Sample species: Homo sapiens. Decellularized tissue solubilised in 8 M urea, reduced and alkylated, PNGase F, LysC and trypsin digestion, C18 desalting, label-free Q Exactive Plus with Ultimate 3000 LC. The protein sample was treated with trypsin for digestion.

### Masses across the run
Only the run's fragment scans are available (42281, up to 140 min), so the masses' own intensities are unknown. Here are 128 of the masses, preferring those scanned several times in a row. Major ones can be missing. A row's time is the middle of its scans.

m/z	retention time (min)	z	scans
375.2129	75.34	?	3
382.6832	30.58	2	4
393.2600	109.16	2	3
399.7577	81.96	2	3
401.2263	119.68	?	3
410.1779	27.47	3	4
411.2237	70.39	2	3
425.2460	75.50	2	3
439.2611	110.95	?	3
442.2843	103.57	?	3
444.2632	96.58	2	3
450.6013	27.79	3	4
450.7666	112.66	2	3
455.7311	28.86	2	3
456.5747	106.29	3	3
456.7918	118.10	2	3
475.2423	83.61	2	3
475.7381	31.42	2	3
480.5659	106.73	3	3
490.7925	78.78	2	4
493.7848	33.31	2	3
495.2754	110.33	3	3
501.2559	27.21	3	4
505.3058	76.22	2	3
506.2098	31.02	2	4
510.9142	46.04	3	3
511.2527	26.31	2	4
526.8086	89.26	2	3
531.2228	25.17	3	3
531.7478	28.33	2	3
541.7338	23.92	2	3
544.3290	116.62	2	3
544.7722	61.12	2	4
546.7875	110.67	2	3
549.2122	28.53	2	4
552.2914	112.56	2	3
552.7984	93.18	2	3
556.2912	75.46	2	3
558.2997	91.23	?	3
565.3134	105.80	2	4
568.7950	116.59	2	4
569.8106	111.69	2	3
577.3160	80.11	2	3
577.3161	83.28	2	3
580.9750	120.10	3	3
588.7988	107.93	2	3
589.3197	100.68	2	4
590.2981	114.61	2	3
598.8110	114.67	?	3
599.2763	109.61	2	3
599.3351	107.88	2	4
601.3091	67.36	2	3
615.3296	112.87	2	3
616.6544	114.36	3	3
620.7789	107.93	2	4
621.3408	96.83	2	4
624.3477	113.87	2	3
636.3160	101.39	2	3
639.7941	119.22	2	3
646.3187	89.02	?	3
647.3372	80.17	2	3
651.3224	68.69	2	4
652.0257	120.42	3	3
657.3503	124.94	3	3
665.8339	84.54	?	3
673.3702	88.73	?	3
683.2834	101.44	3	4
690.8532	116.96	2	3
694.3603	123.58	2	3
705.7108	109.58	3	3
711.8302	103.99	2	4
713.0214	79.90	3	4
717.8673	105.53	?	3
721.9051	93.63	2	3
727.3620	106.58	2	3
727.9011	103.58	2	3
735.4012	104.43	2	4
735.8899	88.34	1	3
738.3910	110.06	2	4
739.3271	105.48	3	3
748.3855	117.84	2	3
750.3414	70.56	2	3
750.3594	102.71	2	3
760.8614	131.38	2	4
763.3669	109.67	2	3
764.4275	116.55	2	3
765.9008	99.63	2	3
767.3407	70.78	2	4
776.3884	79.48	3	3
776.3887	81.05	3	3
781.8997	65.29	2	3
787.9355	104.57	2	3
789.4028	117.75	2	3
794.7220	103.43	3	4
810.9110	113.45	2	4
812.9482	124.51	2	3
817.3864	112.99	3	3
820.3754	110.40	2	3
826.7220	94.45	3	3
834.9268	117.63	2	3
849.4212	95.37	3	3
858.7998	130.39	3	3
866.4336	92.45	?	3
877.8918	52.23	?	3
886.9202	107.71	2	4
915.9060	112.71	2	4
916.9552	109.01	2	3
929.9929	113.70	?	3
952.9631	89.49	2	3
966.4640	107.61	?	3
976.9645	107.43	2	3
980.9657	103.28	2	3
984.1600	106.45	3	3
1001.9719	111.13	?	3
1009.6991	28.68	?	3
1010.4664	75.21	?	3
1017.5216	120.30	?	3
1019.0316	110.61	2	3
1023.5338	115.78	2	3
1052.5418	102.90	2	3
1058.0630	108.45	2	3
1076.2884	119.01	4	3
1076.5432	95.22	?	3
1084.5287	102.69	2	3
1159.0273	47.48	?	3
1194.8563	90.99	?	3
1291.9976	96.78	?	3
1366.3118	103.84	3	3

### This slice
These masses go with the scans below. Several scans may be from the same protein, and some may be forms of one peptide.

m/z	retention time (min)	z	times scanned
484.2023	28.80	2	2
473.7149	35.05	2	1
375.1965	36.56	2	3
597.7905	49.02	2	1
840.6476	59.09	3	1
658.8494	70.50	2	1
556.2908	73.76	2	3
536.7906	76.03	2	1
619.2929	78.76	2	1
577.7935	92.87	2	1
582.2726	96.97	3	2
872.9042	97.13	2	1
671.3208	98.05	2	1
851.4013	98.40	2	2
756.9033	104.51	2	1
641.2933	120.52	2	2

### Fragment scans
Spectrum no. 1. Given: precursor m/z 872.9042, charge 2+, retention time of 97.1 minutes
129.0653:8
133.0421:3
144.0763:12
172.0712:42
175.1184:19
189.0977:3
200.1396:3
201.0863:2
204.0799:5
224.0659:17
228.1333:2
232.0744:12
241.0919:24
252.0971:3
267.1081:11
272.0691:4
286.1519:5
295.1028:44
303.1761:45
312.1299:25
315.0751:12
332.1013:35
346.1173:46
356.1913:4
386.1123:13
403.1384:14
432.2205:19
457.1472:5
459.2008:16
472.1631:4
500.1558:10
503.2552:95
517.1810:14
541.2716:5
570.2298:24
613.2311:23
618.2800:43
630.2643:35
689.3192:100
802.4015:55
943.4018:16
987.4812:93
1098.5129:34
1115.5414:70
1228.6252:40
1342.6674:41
Call: [+43.0058]-QC[+57.0215]ANLQNAIADAEQR
Assignment confidence: 85%
Competing matches: anything else [15%]
Peak assignments: 133.0421 [immonium C(cam)] | 144.0763 [a1] | 172.0712 [b1] | 175.1184 [y1] | 200.1396 [int. NL-CO] | 201.0863 [int. AE] | 204.0799 [int. C[+57.0215]A-CO] | 228.1333 [int. NL] | 232.0744 [int. C[+57.0215]A] | 286.1519 [y2-NH3] | 303.1761 [y2] | 315.0751 [b2-NH3] | 332.1013 [b2] | 346.1173 [int. C[+57.0215]AN] | 356.1913 [int. NLQ] | 386.1123 [b3-NH3] | 403.1384 [b3] | 432.2205 [y3] | 459.2008 [int. C[+57.0215]ANL] | 500.1558 [b4-NH3] | 503.2552 [y4] | 517.1810 [b4] | 618.2800 [y5] | 630.2643 [b5] | 689.3192 [y6] | 802.4015 [y7] | 943.4018 [b8] | 987.4812 [y9] | 1098.5129 [y10-NH3] | 1115.5414 [y10] | 1228.6252 [y11] | 1342.6674 [y12]

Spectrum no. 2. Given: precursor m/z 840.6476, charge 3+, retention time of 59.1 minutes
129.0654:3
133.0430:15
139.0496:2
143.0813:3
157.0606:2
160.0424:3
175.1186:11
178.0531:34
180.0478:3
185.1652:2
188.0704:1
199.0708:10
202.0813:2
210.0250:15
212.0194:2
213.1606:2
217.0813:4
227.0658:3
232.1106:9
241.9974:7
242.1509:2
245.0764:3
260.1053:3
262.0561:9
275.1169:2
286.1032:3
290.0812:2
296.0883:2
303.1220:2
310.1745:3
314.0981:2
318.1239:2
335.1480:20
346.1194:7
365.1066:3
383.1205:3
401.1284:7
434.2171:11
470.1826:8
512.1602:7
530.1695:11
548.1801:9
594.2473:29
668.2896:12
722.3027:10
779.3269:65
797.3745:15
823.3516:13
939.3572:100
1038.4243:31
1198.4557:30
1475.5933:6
Call: EN[+0.9840]SSEIC[+57.0215]SNNGEC[+57.0215]VC[+57.0215]GQC[+57.0215]VC[+57.0215]R
Assignment confidence: 90%
Peak assignments: 133.0430 [immonium C(cam)] | 175.1186 [y1] | 202.0813 [int. SN] | 217.0813 [a2] | 227.0658 [b2-H2O] | 232.1106 [int. C[+57.0215]V-CO] | 245.0764 [b2] | 260.1053 [int. C[+57.0215]V] | 290.0812 [int. EC[+57.0215]] | 314.0981 [b3-H2O] | 318.1239 [y2-NH3] | 335.1480 [y2] | 346.1194 [int. C[+57.0215]GQ] | 401.1284 [b4-H2O] | 434.2171 [y3] | 470.1826 [y7^2] | 530.1695 [b5-H2O] | 548.1801 [b5] | 594.2473 [y4] | 722.3027 [y5] | 779.3269 [y6] | 939.3572 [y7] | 1038.4243 [y8] | 1198.4557 [y9]

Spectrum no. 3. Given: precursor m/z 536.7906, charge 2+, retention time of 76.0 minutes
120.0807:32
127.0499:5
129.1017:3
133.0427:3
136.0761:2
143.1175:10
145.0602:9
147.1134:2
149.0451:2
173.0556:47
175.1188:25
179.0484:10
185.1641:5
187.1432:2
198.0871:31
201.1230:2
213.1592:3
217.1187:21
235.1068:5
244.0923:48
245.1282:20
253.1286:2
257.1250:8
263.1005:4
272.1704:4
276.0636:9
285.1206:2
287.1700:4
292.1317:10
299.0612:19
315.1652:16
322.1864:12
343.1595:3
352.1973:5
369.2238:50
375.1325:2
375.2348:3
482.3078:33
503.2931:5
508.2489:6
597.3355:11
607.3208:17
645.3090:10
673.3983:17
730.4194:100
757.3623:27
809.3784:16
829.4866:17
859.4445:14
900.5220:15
Call: [+43.0058]-EAVGGLQTVR
Assignment confidence: 90%
Peak assignments: 145.0602 [a1] | 173.0556 [b1] | 175.1188 [y1] | 201.1230 [int. TV] | 244.0923 [b2] | 315.1652 [a3] | 343.1595 [b3] | 375.2348 [y3] | 503.2931 [y4] | 673.3983 [y6] | 730.4194 [y7] | 829.4866 [y8] | 900.5220 [y9]

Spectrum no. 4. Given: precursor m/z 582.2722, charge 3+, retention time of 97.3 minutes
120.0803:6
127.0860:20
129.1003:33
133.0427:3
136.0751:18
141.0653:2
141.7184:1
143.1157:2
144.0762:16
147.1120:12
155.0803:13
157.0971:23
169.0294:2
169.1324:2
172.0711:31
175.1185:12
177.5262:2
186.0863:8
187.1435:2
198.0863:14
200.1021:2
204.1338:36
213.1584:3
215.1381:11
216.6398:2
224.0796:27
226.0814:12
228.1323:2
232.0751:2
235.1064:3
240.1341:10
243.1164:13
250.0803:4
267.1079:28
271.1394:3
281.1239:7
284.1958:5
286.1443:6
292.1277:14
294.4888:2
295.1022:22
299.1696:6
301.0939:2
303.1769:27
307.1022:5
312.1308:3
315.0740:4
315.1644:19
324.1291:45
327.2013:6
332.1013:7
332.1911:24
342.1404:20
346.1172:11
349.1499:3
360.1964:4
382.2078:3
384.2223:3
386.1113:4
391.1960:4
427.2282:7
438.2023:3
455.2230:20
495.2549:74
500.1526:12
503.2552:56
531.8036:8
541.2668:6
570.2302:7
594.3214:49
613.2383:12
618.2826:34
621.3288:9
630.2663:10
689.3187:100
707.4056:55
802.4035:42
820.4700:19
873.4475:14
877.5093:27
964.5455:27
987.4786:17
Same neutral mass as scan 1, in a different charge state and at about the same time. Shared peaks include that scan's b5, y1, y2, y4, y5, y6, y7 and y9.
Call: [+43.0058]-QC[+57.0215]ANLQNAIADAEQR
Assignment confidence: 70%
Competing matches: anything else [30%]
Peak assignments: 133.0427 [immonium C(cam)] | 144.0762 [a1] | 172.0711 [b1] | 175.1185 [y1] | 299.1696 [int. ANL] | 303.1769 [y2] | 315.0740 [b2-NH3] | 332.1013 [b2] | 346.1172 [int. C[+57.0215]AN] | 386.1113 [b3-NH3] | 427.2282 [int. ANLQ] | 500.1526 [b4-NH3] | 503.2552 [y4] | 613.2383 [b5-NH3] | 618.2826 [y5] | 630.2663 [b5] | 689.3187 [y6] | 802.4035 [y7] | 873.4475 [y8] | 987.4786 [y9]

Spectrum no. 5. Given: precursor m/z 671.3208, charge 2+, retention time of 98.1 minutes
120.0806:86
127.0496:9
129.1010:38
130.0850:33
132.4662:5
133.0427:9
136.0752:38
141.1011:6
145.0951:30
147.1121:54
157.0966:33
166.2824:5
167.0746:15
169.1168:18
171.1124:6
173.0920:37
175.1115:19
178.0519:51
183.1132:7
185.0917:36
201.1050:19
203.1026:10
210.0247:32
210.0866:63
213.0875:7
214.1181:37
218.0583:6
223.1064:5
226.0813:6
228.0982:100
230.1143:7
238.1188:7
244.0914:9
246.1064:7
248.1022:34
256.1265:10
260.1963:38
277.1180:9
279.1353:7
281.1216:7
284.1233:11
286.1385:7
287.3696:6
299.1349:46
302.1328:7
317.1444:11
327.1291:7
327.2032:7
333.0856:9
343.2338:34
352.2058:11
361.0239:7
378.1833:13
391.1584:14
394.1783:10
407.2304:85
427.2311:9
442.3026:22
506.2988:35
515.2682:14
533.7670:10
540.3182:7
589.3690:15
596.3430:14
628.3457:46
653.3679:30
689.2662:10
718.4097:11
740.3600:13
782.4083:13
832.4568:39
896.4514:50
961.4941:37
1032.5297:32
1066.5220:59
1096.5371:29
Call: [+43.0058]-TTAENEFVM[+15.9949]LK
Assignment confidence: 90%
Peak assignments: 120.0806 [immonium F] | 129.1010 [y1-H2O] | 130.0850 [y1-NH3] | 147.1121 [y1] | 228.0982 [b2-H2O] | 246.1064 [b2] | 260.1963 [y2] | 284.1233 [int. TAE-H2O] | 299.1349 [b3-H2O] | 302.1328 [int. TAE] | 317.1444 [b3] | 343.2338 [y3-CH4SO] | 391.1584 [int. NEF] | 394.1783 [int. FVM[+15.9949]] | 407.2304 [y3] | 442.3026 [y4-CH4SO] | 506.2988 [y4] | 589.3690 [y5-CH4SO] | 653.3679 [y5] | 689.2662 [b6] | 718.4097 [y6-CH4SO] | 782.4083 [y6] | 832.4568 [y7-CH4SO] | 896.4514 [y7] | 961.4941 [y8-CH4SO] | 1032.5297 [y9-CH4SO] | 1096.5371 [y9]

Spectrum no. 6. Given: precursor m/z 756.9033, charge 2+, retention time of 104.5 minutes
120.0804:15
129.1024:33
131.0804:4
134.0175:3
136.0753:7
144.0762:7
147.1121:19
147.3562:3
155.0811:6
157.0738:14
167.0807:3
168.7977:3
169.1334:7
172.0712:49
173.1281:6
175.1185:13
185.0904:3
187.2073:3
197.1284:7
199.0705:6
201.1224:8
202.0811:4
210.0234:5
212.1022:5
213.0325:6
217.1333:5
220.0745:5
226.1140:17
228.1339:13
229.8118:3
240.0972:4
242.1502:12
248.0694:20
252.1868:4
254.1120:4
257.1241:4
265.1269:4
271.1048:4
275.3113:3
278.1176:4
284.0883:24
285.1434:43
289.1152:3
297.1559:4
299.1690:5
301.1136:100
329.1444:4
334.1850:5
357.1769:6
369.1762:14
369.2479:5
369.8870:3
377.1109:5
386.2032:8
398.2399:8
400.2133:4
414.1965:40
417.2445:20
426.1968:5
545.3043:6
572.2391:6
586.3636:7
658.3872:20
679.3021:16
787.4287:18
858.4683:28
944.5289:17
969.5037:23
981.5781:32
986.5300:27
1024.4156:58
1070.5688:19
Call: [+43.0058]-QELIQAEIQNGVK
Assignment confidence: 90%
Peak assignments: 129.1024 [y1-H2O] | 144.0762 [a1] | 147.1121 [y1] | 172.0712 [b1] | 242.1502 [int. IQ] | 284.0883 [b2-NH3] | 301.1136 [b2] | 329.1444 [int. QAE] | 386.2032 [a3] | 400.2133 [y4-NH3] | 414.1965 [b3] | 417.2445 [y4] | 545.3043 [y5] | 658.3872 [y6] | 787.4287 [y7] | 858.4683 [y8] | 969.5037 [y9-NH3] | 986.5300 [y9]

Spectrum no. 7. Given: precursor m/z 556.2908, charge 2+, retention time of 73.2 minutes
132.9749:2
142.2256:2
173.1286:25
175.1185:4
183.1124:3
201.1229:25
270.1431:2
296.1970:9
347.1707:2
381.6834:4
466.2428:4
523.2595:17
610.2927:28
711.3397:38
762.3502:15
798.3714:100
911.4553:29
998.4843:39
Call: ISISTSGGSFR
Assignment confidence: 99%
Peak assignments: 173.1286 [a2] | 175.1185 [y1] | 183.1124 [b2-H2O] | 201.1229 [b2] | 296.1970 [b3-H2O] | 347.1707 [y7-H2O^2] | 466.2428 [y4] | 523.2595 [y5] | 610.2927 [y6] | 711.3397 [y7] | 798.3714 [y8] | 911.4553 [y9] | 998.4843 [y10]

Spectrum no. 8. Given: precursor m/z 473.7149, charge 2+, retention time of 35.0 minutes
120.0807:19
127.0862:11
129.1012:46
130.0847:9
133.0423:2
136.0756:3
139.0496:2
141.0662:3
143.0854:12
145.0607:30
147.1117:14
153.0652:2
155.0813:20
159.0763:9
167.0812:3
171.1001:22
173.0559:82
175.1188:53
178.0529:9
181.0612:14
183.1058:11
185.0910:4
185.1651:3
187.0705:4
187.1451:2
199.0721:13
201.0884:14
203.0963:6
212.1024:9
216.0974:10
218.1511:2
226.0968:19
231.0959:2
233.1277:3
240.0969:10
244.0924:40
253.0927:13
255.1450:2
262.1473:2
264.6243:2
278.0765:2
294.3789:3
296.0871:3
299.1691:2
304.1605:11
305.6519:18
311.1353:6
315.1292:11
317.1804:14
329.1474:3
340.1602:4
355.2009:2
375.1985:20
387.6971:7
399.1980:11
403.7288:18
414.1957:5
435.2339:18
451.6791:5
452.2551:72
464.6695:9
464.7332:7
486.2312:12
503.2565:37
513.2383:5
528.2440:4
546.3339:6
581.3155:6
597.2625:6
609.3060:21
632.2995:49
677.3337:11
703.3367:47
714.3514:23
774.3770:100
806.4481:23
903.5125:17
Call: [+43.0058]-EAAEQAER
Assignment confidence: 90%
Peak assignments: 145.0607 [a1] | 173.0559 [b1] | 175.1188 [y1] | 201.0884 [int. AE] | 216.0974 [a2] | 244.0924 [b2] | 304.1605 [y2] | 311.1353 [int. AEQ-H2O] | 315.1292 [b3] | 329.1474 [int. AEQ] | 375.1985 [y3] | 486.2312 [y4-NH3] | 503.2565 [y4] | 632.2995 [y5] | 703.3367 [y6] | 774.3770 [y7]

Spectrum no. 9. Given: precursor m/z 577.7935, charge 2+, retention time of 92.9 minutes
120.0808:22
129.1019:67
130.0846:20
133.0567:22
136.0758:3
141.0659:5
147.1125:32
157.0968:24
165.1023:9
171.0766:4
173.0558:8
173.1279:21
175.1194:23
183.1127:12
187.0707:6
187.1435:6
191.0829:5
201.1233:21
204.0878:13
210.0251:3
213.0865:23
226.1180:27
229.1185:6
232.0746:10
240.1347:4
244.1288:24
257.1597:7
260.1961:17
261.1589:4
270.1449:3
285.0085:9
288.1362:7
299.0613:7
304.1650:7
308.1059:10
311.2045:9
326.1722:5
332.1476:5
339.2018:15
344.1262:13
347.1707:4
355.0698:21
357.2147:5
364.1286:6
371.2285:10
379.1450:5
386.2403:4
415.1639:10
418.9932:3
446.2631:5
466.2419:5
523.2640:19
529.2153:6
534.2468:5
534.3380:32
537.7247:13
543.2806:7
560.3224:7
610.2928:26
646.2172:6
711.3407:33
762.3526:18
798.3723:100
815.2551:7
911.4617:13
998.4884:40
Against scan 7, the neutral mass is about 43.01 Da heavier. The peaks in common include scan 7's y1, y4, y5, y6, y7, y8, y9 and y10. Shifted by that mass: that scan's b2 to 244.1288.
Call: [+43.0058]-ISISTSGGSFR
Assignment confidence: 85%
Competing matches: anything else [15%]
Peak assignments: 120.0808 [immonium F] | 129.1019 [a1] | 157.0968 [b1] | 173.1279 [int. SI-CO] | 175.1194 [y1] | 183.1127 [int. SI-H2O] | 201.1233 [int. SI] | 226.1180 [b2-H2O] | 244.1288 [b2] | 339.2018 [b3-H2O] | 347.1707 [y7-H2O^2] | 357.2147 [b3] | 466.2419 [y4] | 523.2640 [y5] | 610.2928 [y6] | 711.3407 [y7] | 798.3723 [y8] | 911.4617 [y9] | 998.4884 [y10]

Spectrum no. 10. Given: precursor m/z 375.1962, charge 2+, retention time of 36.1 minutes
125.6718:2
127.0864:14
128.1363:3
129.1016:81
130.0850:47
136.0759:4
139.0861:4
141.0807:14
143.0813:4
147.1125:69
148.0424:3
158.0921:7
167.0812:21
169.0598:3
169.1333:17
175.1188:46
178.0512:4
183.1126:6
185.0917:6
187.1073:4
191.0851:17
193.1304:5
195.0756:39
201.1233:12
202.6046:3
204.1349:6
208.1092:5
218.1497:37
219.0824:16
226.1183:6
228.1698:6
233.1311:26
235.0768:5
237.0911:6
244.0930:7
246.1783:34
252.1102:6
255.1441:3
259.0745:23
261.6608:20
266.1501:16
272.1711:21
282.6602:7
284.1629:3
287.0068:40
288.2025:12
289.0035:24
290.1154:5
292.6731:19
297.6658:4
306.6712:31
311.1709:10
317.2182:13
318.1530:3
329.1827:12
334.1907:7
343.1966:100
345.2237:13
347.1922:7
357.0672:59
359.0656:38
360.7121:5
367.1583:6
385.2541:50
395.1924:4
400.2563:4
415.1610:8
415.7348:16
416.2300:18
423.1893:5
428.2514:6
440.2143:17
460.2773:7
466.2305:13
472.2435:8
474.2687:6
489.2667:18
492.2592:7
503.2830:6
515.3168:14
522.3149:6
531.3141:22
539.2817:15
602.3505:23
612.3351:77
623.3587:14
Call: M[+15.9949]AALEAK
Assignment confidence: 99%
Peak assignments: 129.1016 [y1-H2O] | 130.0850 [y1-NH3] | 147.1125 [y1] | 191.0851 [a2] | 201.1233 [y2-NH3] | 218.1497 [y2] | 219.0824 [b2] | 226.1183 [b3-CH4SO] | 290.1154 [b3] | 292.6731 [y6-H2O^2] | 329.1827 [y3-H2O] | 343.1966 [parent-CH4SO^2] | 347.1922 [y3] | 460.2773 [y4] | 531.3141 [y5] | 539.2817 [b6-CH4SO] | 602.3505 [y6]

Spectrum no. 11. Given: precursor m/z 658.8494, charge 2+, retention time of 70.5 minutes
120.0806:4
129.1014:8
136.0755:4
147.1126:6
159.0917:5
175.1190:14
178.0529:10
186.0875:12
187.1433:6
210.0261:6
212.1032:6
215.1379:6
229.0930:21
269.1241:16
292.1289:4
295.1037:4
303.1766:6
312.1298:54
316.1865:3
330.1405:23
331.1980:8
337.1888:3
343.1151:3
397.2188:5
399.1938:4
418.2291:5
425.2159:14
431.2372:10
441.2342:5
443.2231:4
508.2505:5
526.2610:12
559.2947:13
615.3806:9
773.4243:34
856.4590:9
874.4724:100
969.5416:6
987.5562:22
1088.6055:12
Call: [+43.0058]-GQTLTLTQQQR
Assignment confidence: 85%
Competing matches: anything else [15%]
Peak assignments: 175.1190 [y1] | 187.1433 [int. TL-CO] | 215.1379 [int. TL] | 229.0930 [b2] | 303.1766 [y2] | 312.1298 [b3-H2O] | 316.1865 [int. TLT] | 330.1405 [b3] | 425.2159 [b4-H2O] | 431.2372 [y3] | 443.2231 [b4] | 526.2610 [b5-H2O] | 559.2947 [y4] | 773.4243 [y6] | 856.4590 [y7-H2O] | 874.4724 [y7] | 969.5416 [y8-H2O] | 987.5562 [y8] | 1088.6055 [y9]

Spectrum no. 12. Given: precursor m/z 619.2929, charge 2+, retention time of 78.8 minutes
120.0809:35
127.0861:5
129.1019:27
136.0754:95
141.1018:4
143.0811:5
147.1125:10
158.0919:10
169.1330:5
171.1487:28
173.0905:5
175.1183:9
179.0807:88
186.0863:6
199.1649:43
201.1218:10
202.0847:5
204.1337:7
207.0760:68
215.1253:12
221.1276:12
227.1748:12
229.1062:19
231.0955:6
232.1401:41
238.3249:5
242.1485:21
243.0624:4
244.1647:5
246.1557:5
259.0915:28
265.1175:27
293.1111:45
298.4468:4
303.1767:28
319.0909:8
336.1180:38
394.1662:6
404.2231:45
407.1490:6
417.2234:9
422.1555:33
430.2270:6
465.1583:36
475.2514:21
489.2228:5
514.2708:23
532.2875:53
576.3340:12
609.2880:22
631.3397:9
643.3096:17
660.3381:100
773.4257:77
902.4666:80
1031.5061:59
Call: [+43.0058]-YEELQQTAGR
Assignment confidence: 90%
Peak assignments: 136.0754 [immonium Y] | 158.0919 [y1-NH3] | 173.0905 [int. TA] | 175.1183 [y1] | 179.0807 [a1] | 207.0760 [b1] | 231.0955 [int. EE-CO] | 232.1401 [y2] | 242.1485 [int. LQ] | 259.0915 [int. EE] | 303.1767 [y3] | 336.1180 [b2] | 404.2231 [y4] | 465.1583 [b3] | 514.2708 [y5-H2O] | 532.2875 [y5] | 643.3096 [y6-NH3] | 660.3381 [y6] | 773.4257 [y7] | 902.4666 [y8] | 1031.5061 [y9]

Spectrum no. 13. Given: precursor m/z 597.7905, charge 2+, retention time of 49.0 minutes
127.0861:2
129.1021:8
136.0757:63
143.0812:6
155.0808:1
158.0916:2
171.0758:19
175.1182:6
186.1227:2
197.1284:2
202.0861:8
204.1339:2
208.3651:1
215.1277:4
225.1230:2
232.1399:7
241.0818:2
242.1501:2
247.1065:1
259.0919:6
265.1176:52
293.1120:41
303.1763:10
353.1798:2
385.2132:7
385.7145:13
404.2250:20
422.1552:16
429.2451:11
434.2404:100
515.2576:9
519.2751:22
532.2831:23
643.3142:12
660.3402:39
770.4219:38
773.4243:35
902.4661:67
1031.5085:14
Against scan 12, the neutral mass is about 43.00 Da lighter. Recurring here: scan 12's y2, y3, y4, y5, y6, y7, y8 and y9. Moved by the same mass: scan 12's b2 to 293.1120, b3 to 422.1552.
Call: YEELQQTAGR
Assignment confidence: 99%
Peak assignments: 136.0757 [immonium Y] | 158.0916 [y1-NH3] | 175.1182 [y1] | 232.1399 [y2] | 241.0818 [int. EE-H2O] | 242.1501 [int. LQ] | 259.0919 [int. EE] | 265.1176 [a2] | 293.1120 [b2] | 303.1763 [y3] | 404.2250 [y4] | 422.1552 [b3] | 515.2576 [y5-NH3] | 532.2831 [y5] | 643.3142 [y6-NH3] | 660.3402 [y6] | 773.4243 [y7] | 902.4661 [y8] | 1031.5085 [y9]

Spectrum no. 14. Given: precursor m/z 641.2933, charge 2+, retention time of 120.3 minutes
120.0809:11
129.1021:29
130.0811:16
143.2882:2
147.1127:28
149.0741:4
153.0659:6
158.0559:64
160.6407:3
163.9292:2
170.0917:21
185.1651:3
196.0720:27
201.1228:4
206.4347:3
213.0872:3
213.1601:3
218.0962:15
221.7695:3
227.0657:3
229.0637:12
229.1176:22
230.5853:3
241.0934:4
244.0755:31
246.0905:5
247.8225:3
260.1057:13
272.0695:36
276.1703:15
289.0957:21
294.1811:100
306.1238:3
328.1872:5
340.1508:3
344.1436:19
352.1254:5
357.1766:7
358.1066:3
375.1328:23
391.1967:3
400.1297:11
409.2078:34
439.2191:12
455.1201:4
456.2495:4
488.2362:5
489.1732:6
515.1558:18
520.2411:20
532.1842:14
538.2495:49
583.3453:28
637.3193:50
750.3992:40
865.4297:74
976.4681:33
Call: [+43.0058]-NMQDLVEDFK
Assignment confidence: 85%
Competing matches: anything else [15%]
Peak assignments: 120.0809 [immonium F] | 129.1021 [y1-H2O] | 147.1127 [y1] | 158.0559 [b1] | 185.1651 [int. LV-CO] | 201.1228 [int. DL-CO] | 213.1601 [int. LV] | 229.1176 [int. DL] | 260.1057 [int. MQ] | 272.0695 [b2-NH3] | 276.1703 [y2-H2O] | 289.0957 [b2] | 294.1811 [y2] | 328.1872 [int. DLV] | 344.1436 [int. VED] | 357.1766 [int. QDL] | 375.1328 [int. MQD] | 391.1967 [y3-H2O] | 400.1297 [b3-NH3] | 409.2078 [y3] | 515.1558 [b4-NH3] | 520.2411 [y4-H2O] | 532.1842 [b4] | 538.2495 [y4] | 637.3193 [y5] | 750.3992 [y6] | 865.4297 [y7] | 976.4681 [y8-NH3]

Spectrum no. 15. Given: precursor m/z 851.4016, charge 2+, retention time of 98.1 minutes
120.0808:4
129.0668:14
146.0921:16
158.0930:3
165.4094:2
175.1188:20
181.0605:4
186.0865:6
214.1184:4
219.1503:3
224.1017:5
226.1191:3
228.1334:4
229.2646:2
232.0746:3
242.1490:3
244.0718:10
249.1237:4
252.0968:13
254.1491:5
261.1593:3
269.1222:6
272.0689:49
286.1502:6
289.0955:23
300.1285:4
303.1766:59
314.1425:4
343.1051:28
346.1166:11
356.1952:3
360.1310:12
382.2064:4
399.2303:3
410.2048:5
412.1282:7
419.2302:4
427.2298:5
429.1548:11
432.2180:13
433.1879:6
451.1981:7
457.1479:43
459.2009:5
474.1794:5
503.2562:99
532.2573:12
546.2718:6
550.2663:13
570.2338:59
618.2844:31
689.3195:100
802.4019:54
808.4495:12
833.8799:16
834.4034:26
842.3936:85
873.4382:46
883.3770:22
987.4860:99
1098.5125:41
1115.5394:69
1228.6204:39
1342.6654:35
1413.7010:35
Relative to scan 1, this peptide measures about 43.01 Da lighter. The peaks in common include that scan's y4, y5, y6, y7, y9, y10, y11 and y12. Moved by the same mass: scan 1's b2 to 289.0955, b3 to 360.1310, b4 to 474.1794.
Call: QC[+57.0215]ANLQNAIADAEQR
Assignment confidence: 99%
Peak assignments: 158.0930 [y1-NH3] | 175.1188 [y1] | 186.0865 [int. AN] | 228.1334 [int. NL] | 232.0746 [int. C[+57.0215]A] | 242.1490 [int. LQ] | 272.0689 [b2-NH3] | 286.1502 [y2-NH3] | 289.0955 [b2] | 303.1766 [y2] | 314.1425 [int. QNA] | 343.1051 [b3-NH3] | 346.1166 [int. C[+57.0215]AN] | 360.1310 [b3] | 427.2298 [int. ANLQ] | 432.2180 [y3] | 457.1479 [b4-NH3] | 459.2009 [int. C[+57.0215]ANL] | 474.1794 [b4] | 503.2562 [y4] | 570.2338 [b5-NH3] | 618.2844 [y5] | 689.3195 [y6] | 802.4019 [y7] | 842.3936 [parent-H2O^2] | 873.4382 [y8] | 883.3770 [b8-NH3] | 987.4860 [y9] | 1098.5125 [y10-NH3] | 1115.5394 [y10] | 1228.6204 [y11] | 1342.6654 [y12] | 1413.7010 [y13]

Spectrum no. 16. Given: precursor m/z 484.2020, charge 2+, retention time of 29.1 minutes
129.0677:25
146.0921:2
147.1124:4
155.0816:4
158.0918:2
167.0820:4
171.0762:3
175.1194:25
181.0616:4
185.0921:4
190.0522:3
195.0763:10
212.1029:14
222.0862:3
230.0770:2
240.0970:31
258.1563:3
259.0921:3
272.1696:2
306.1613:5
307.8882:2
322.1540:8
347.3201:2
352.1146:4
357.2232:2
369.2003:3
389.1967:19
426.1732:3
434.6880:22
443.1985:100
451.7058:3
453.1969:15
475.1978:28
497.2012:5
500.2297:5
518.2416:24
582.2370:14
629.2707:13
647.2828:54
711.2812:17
Call: QQEEMM[+15.9949]R
Assignment confidence: 60%
Competing matches: QQEEM[+15.9949]MR [35%]
The site of the modification is ambiguous.
Peak assignments under the best match: 158.0918 [y1-NH3] | 175.1194 [y1] | 240.0970 [b2-NH3] | 258.1563 [y2-CH4SO] | 322.1540 [y2] | 389.1967 [y3-CH4SO] | 453.1969 [y3] | 475.1978 [parent-H2O^2] | 497.2012 [b4-H2O] | 518.2416 [y4-CH4SO] | 582.2370 [y4] | 647.2828 [y5-CH4SO] | 711.2812 [y5]

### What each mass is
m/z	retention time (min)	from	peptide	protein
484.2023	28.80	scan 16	QQEEMM[+15.9949]R (site uncertain)	NONO
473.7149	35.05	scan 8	[+43.0058]-EAAEQAER	SMARCE1
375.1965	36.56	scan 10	M[+15.9949]AALEAK	SSB
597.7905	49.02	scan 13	YEELQQTAGR	KRT5 (or a close relative), a contaminant
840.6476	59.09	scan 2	EN[+0.9840]SSEIC[+57.0215]SNNGEC[+57.0215]VC[+57.0215]GQC[+57.0215]VC[+57.0215]R	ITGB1
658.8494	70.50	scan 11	[+43.0058]-GQTLTLTQQQR	ATP2C1
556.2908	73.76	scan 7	ISISTSGGSFR	KRT5 (or a close relative), a contaminant
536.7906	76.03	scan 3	[+43.0058]-EAVGGLQTVR	TAP2
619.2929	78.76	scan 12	[+43.0058]-YEELQQTAGR	KRT5 (or a close relative), a contaminant
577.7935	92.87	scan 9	[+43.0058]-ISISTSGGSFR	KRT5 (or a close relative), a contaminant
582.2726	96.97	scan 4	[+43.0058]-QC[+57.0215]ANLQNAIADAEQR (uncertain)	KRT5 (or a close relative), a contaminant, if the peptide is right
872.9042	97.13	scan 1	[+43.0058]-QC[+57.0215]ANLQNAIADAEQR	KRT5 (or a close relative), a contaminant
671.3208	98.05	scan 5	[+43.0058]-TTAENEFVM[+15.9949]LK	KRT5 (or a close relative), a contaminant
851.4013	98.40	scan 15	QC[+57.0215]ANLQNAIADAEQR	KRT5 (or a close relative), a contaminant
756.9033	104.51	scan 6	[+43.0058]-QELIQAEIQNGVK	AIMP1
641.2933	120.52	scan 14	[+43.0058]-NMQDLVEDFK	KRT5 (or a close relative), a contaminant

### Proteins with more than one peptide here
- Scans 1, 5, 7, 9, 12, 13, 14 and 15: 5 peptides of Keratin, type II cytoskeletal 5 (KRT5, P13647), a common contaminant. These scans cover residues 74-84, 246-255, 266-276, 365-374 and 406-420 of its 590 residues. Scan 4 may belong here too.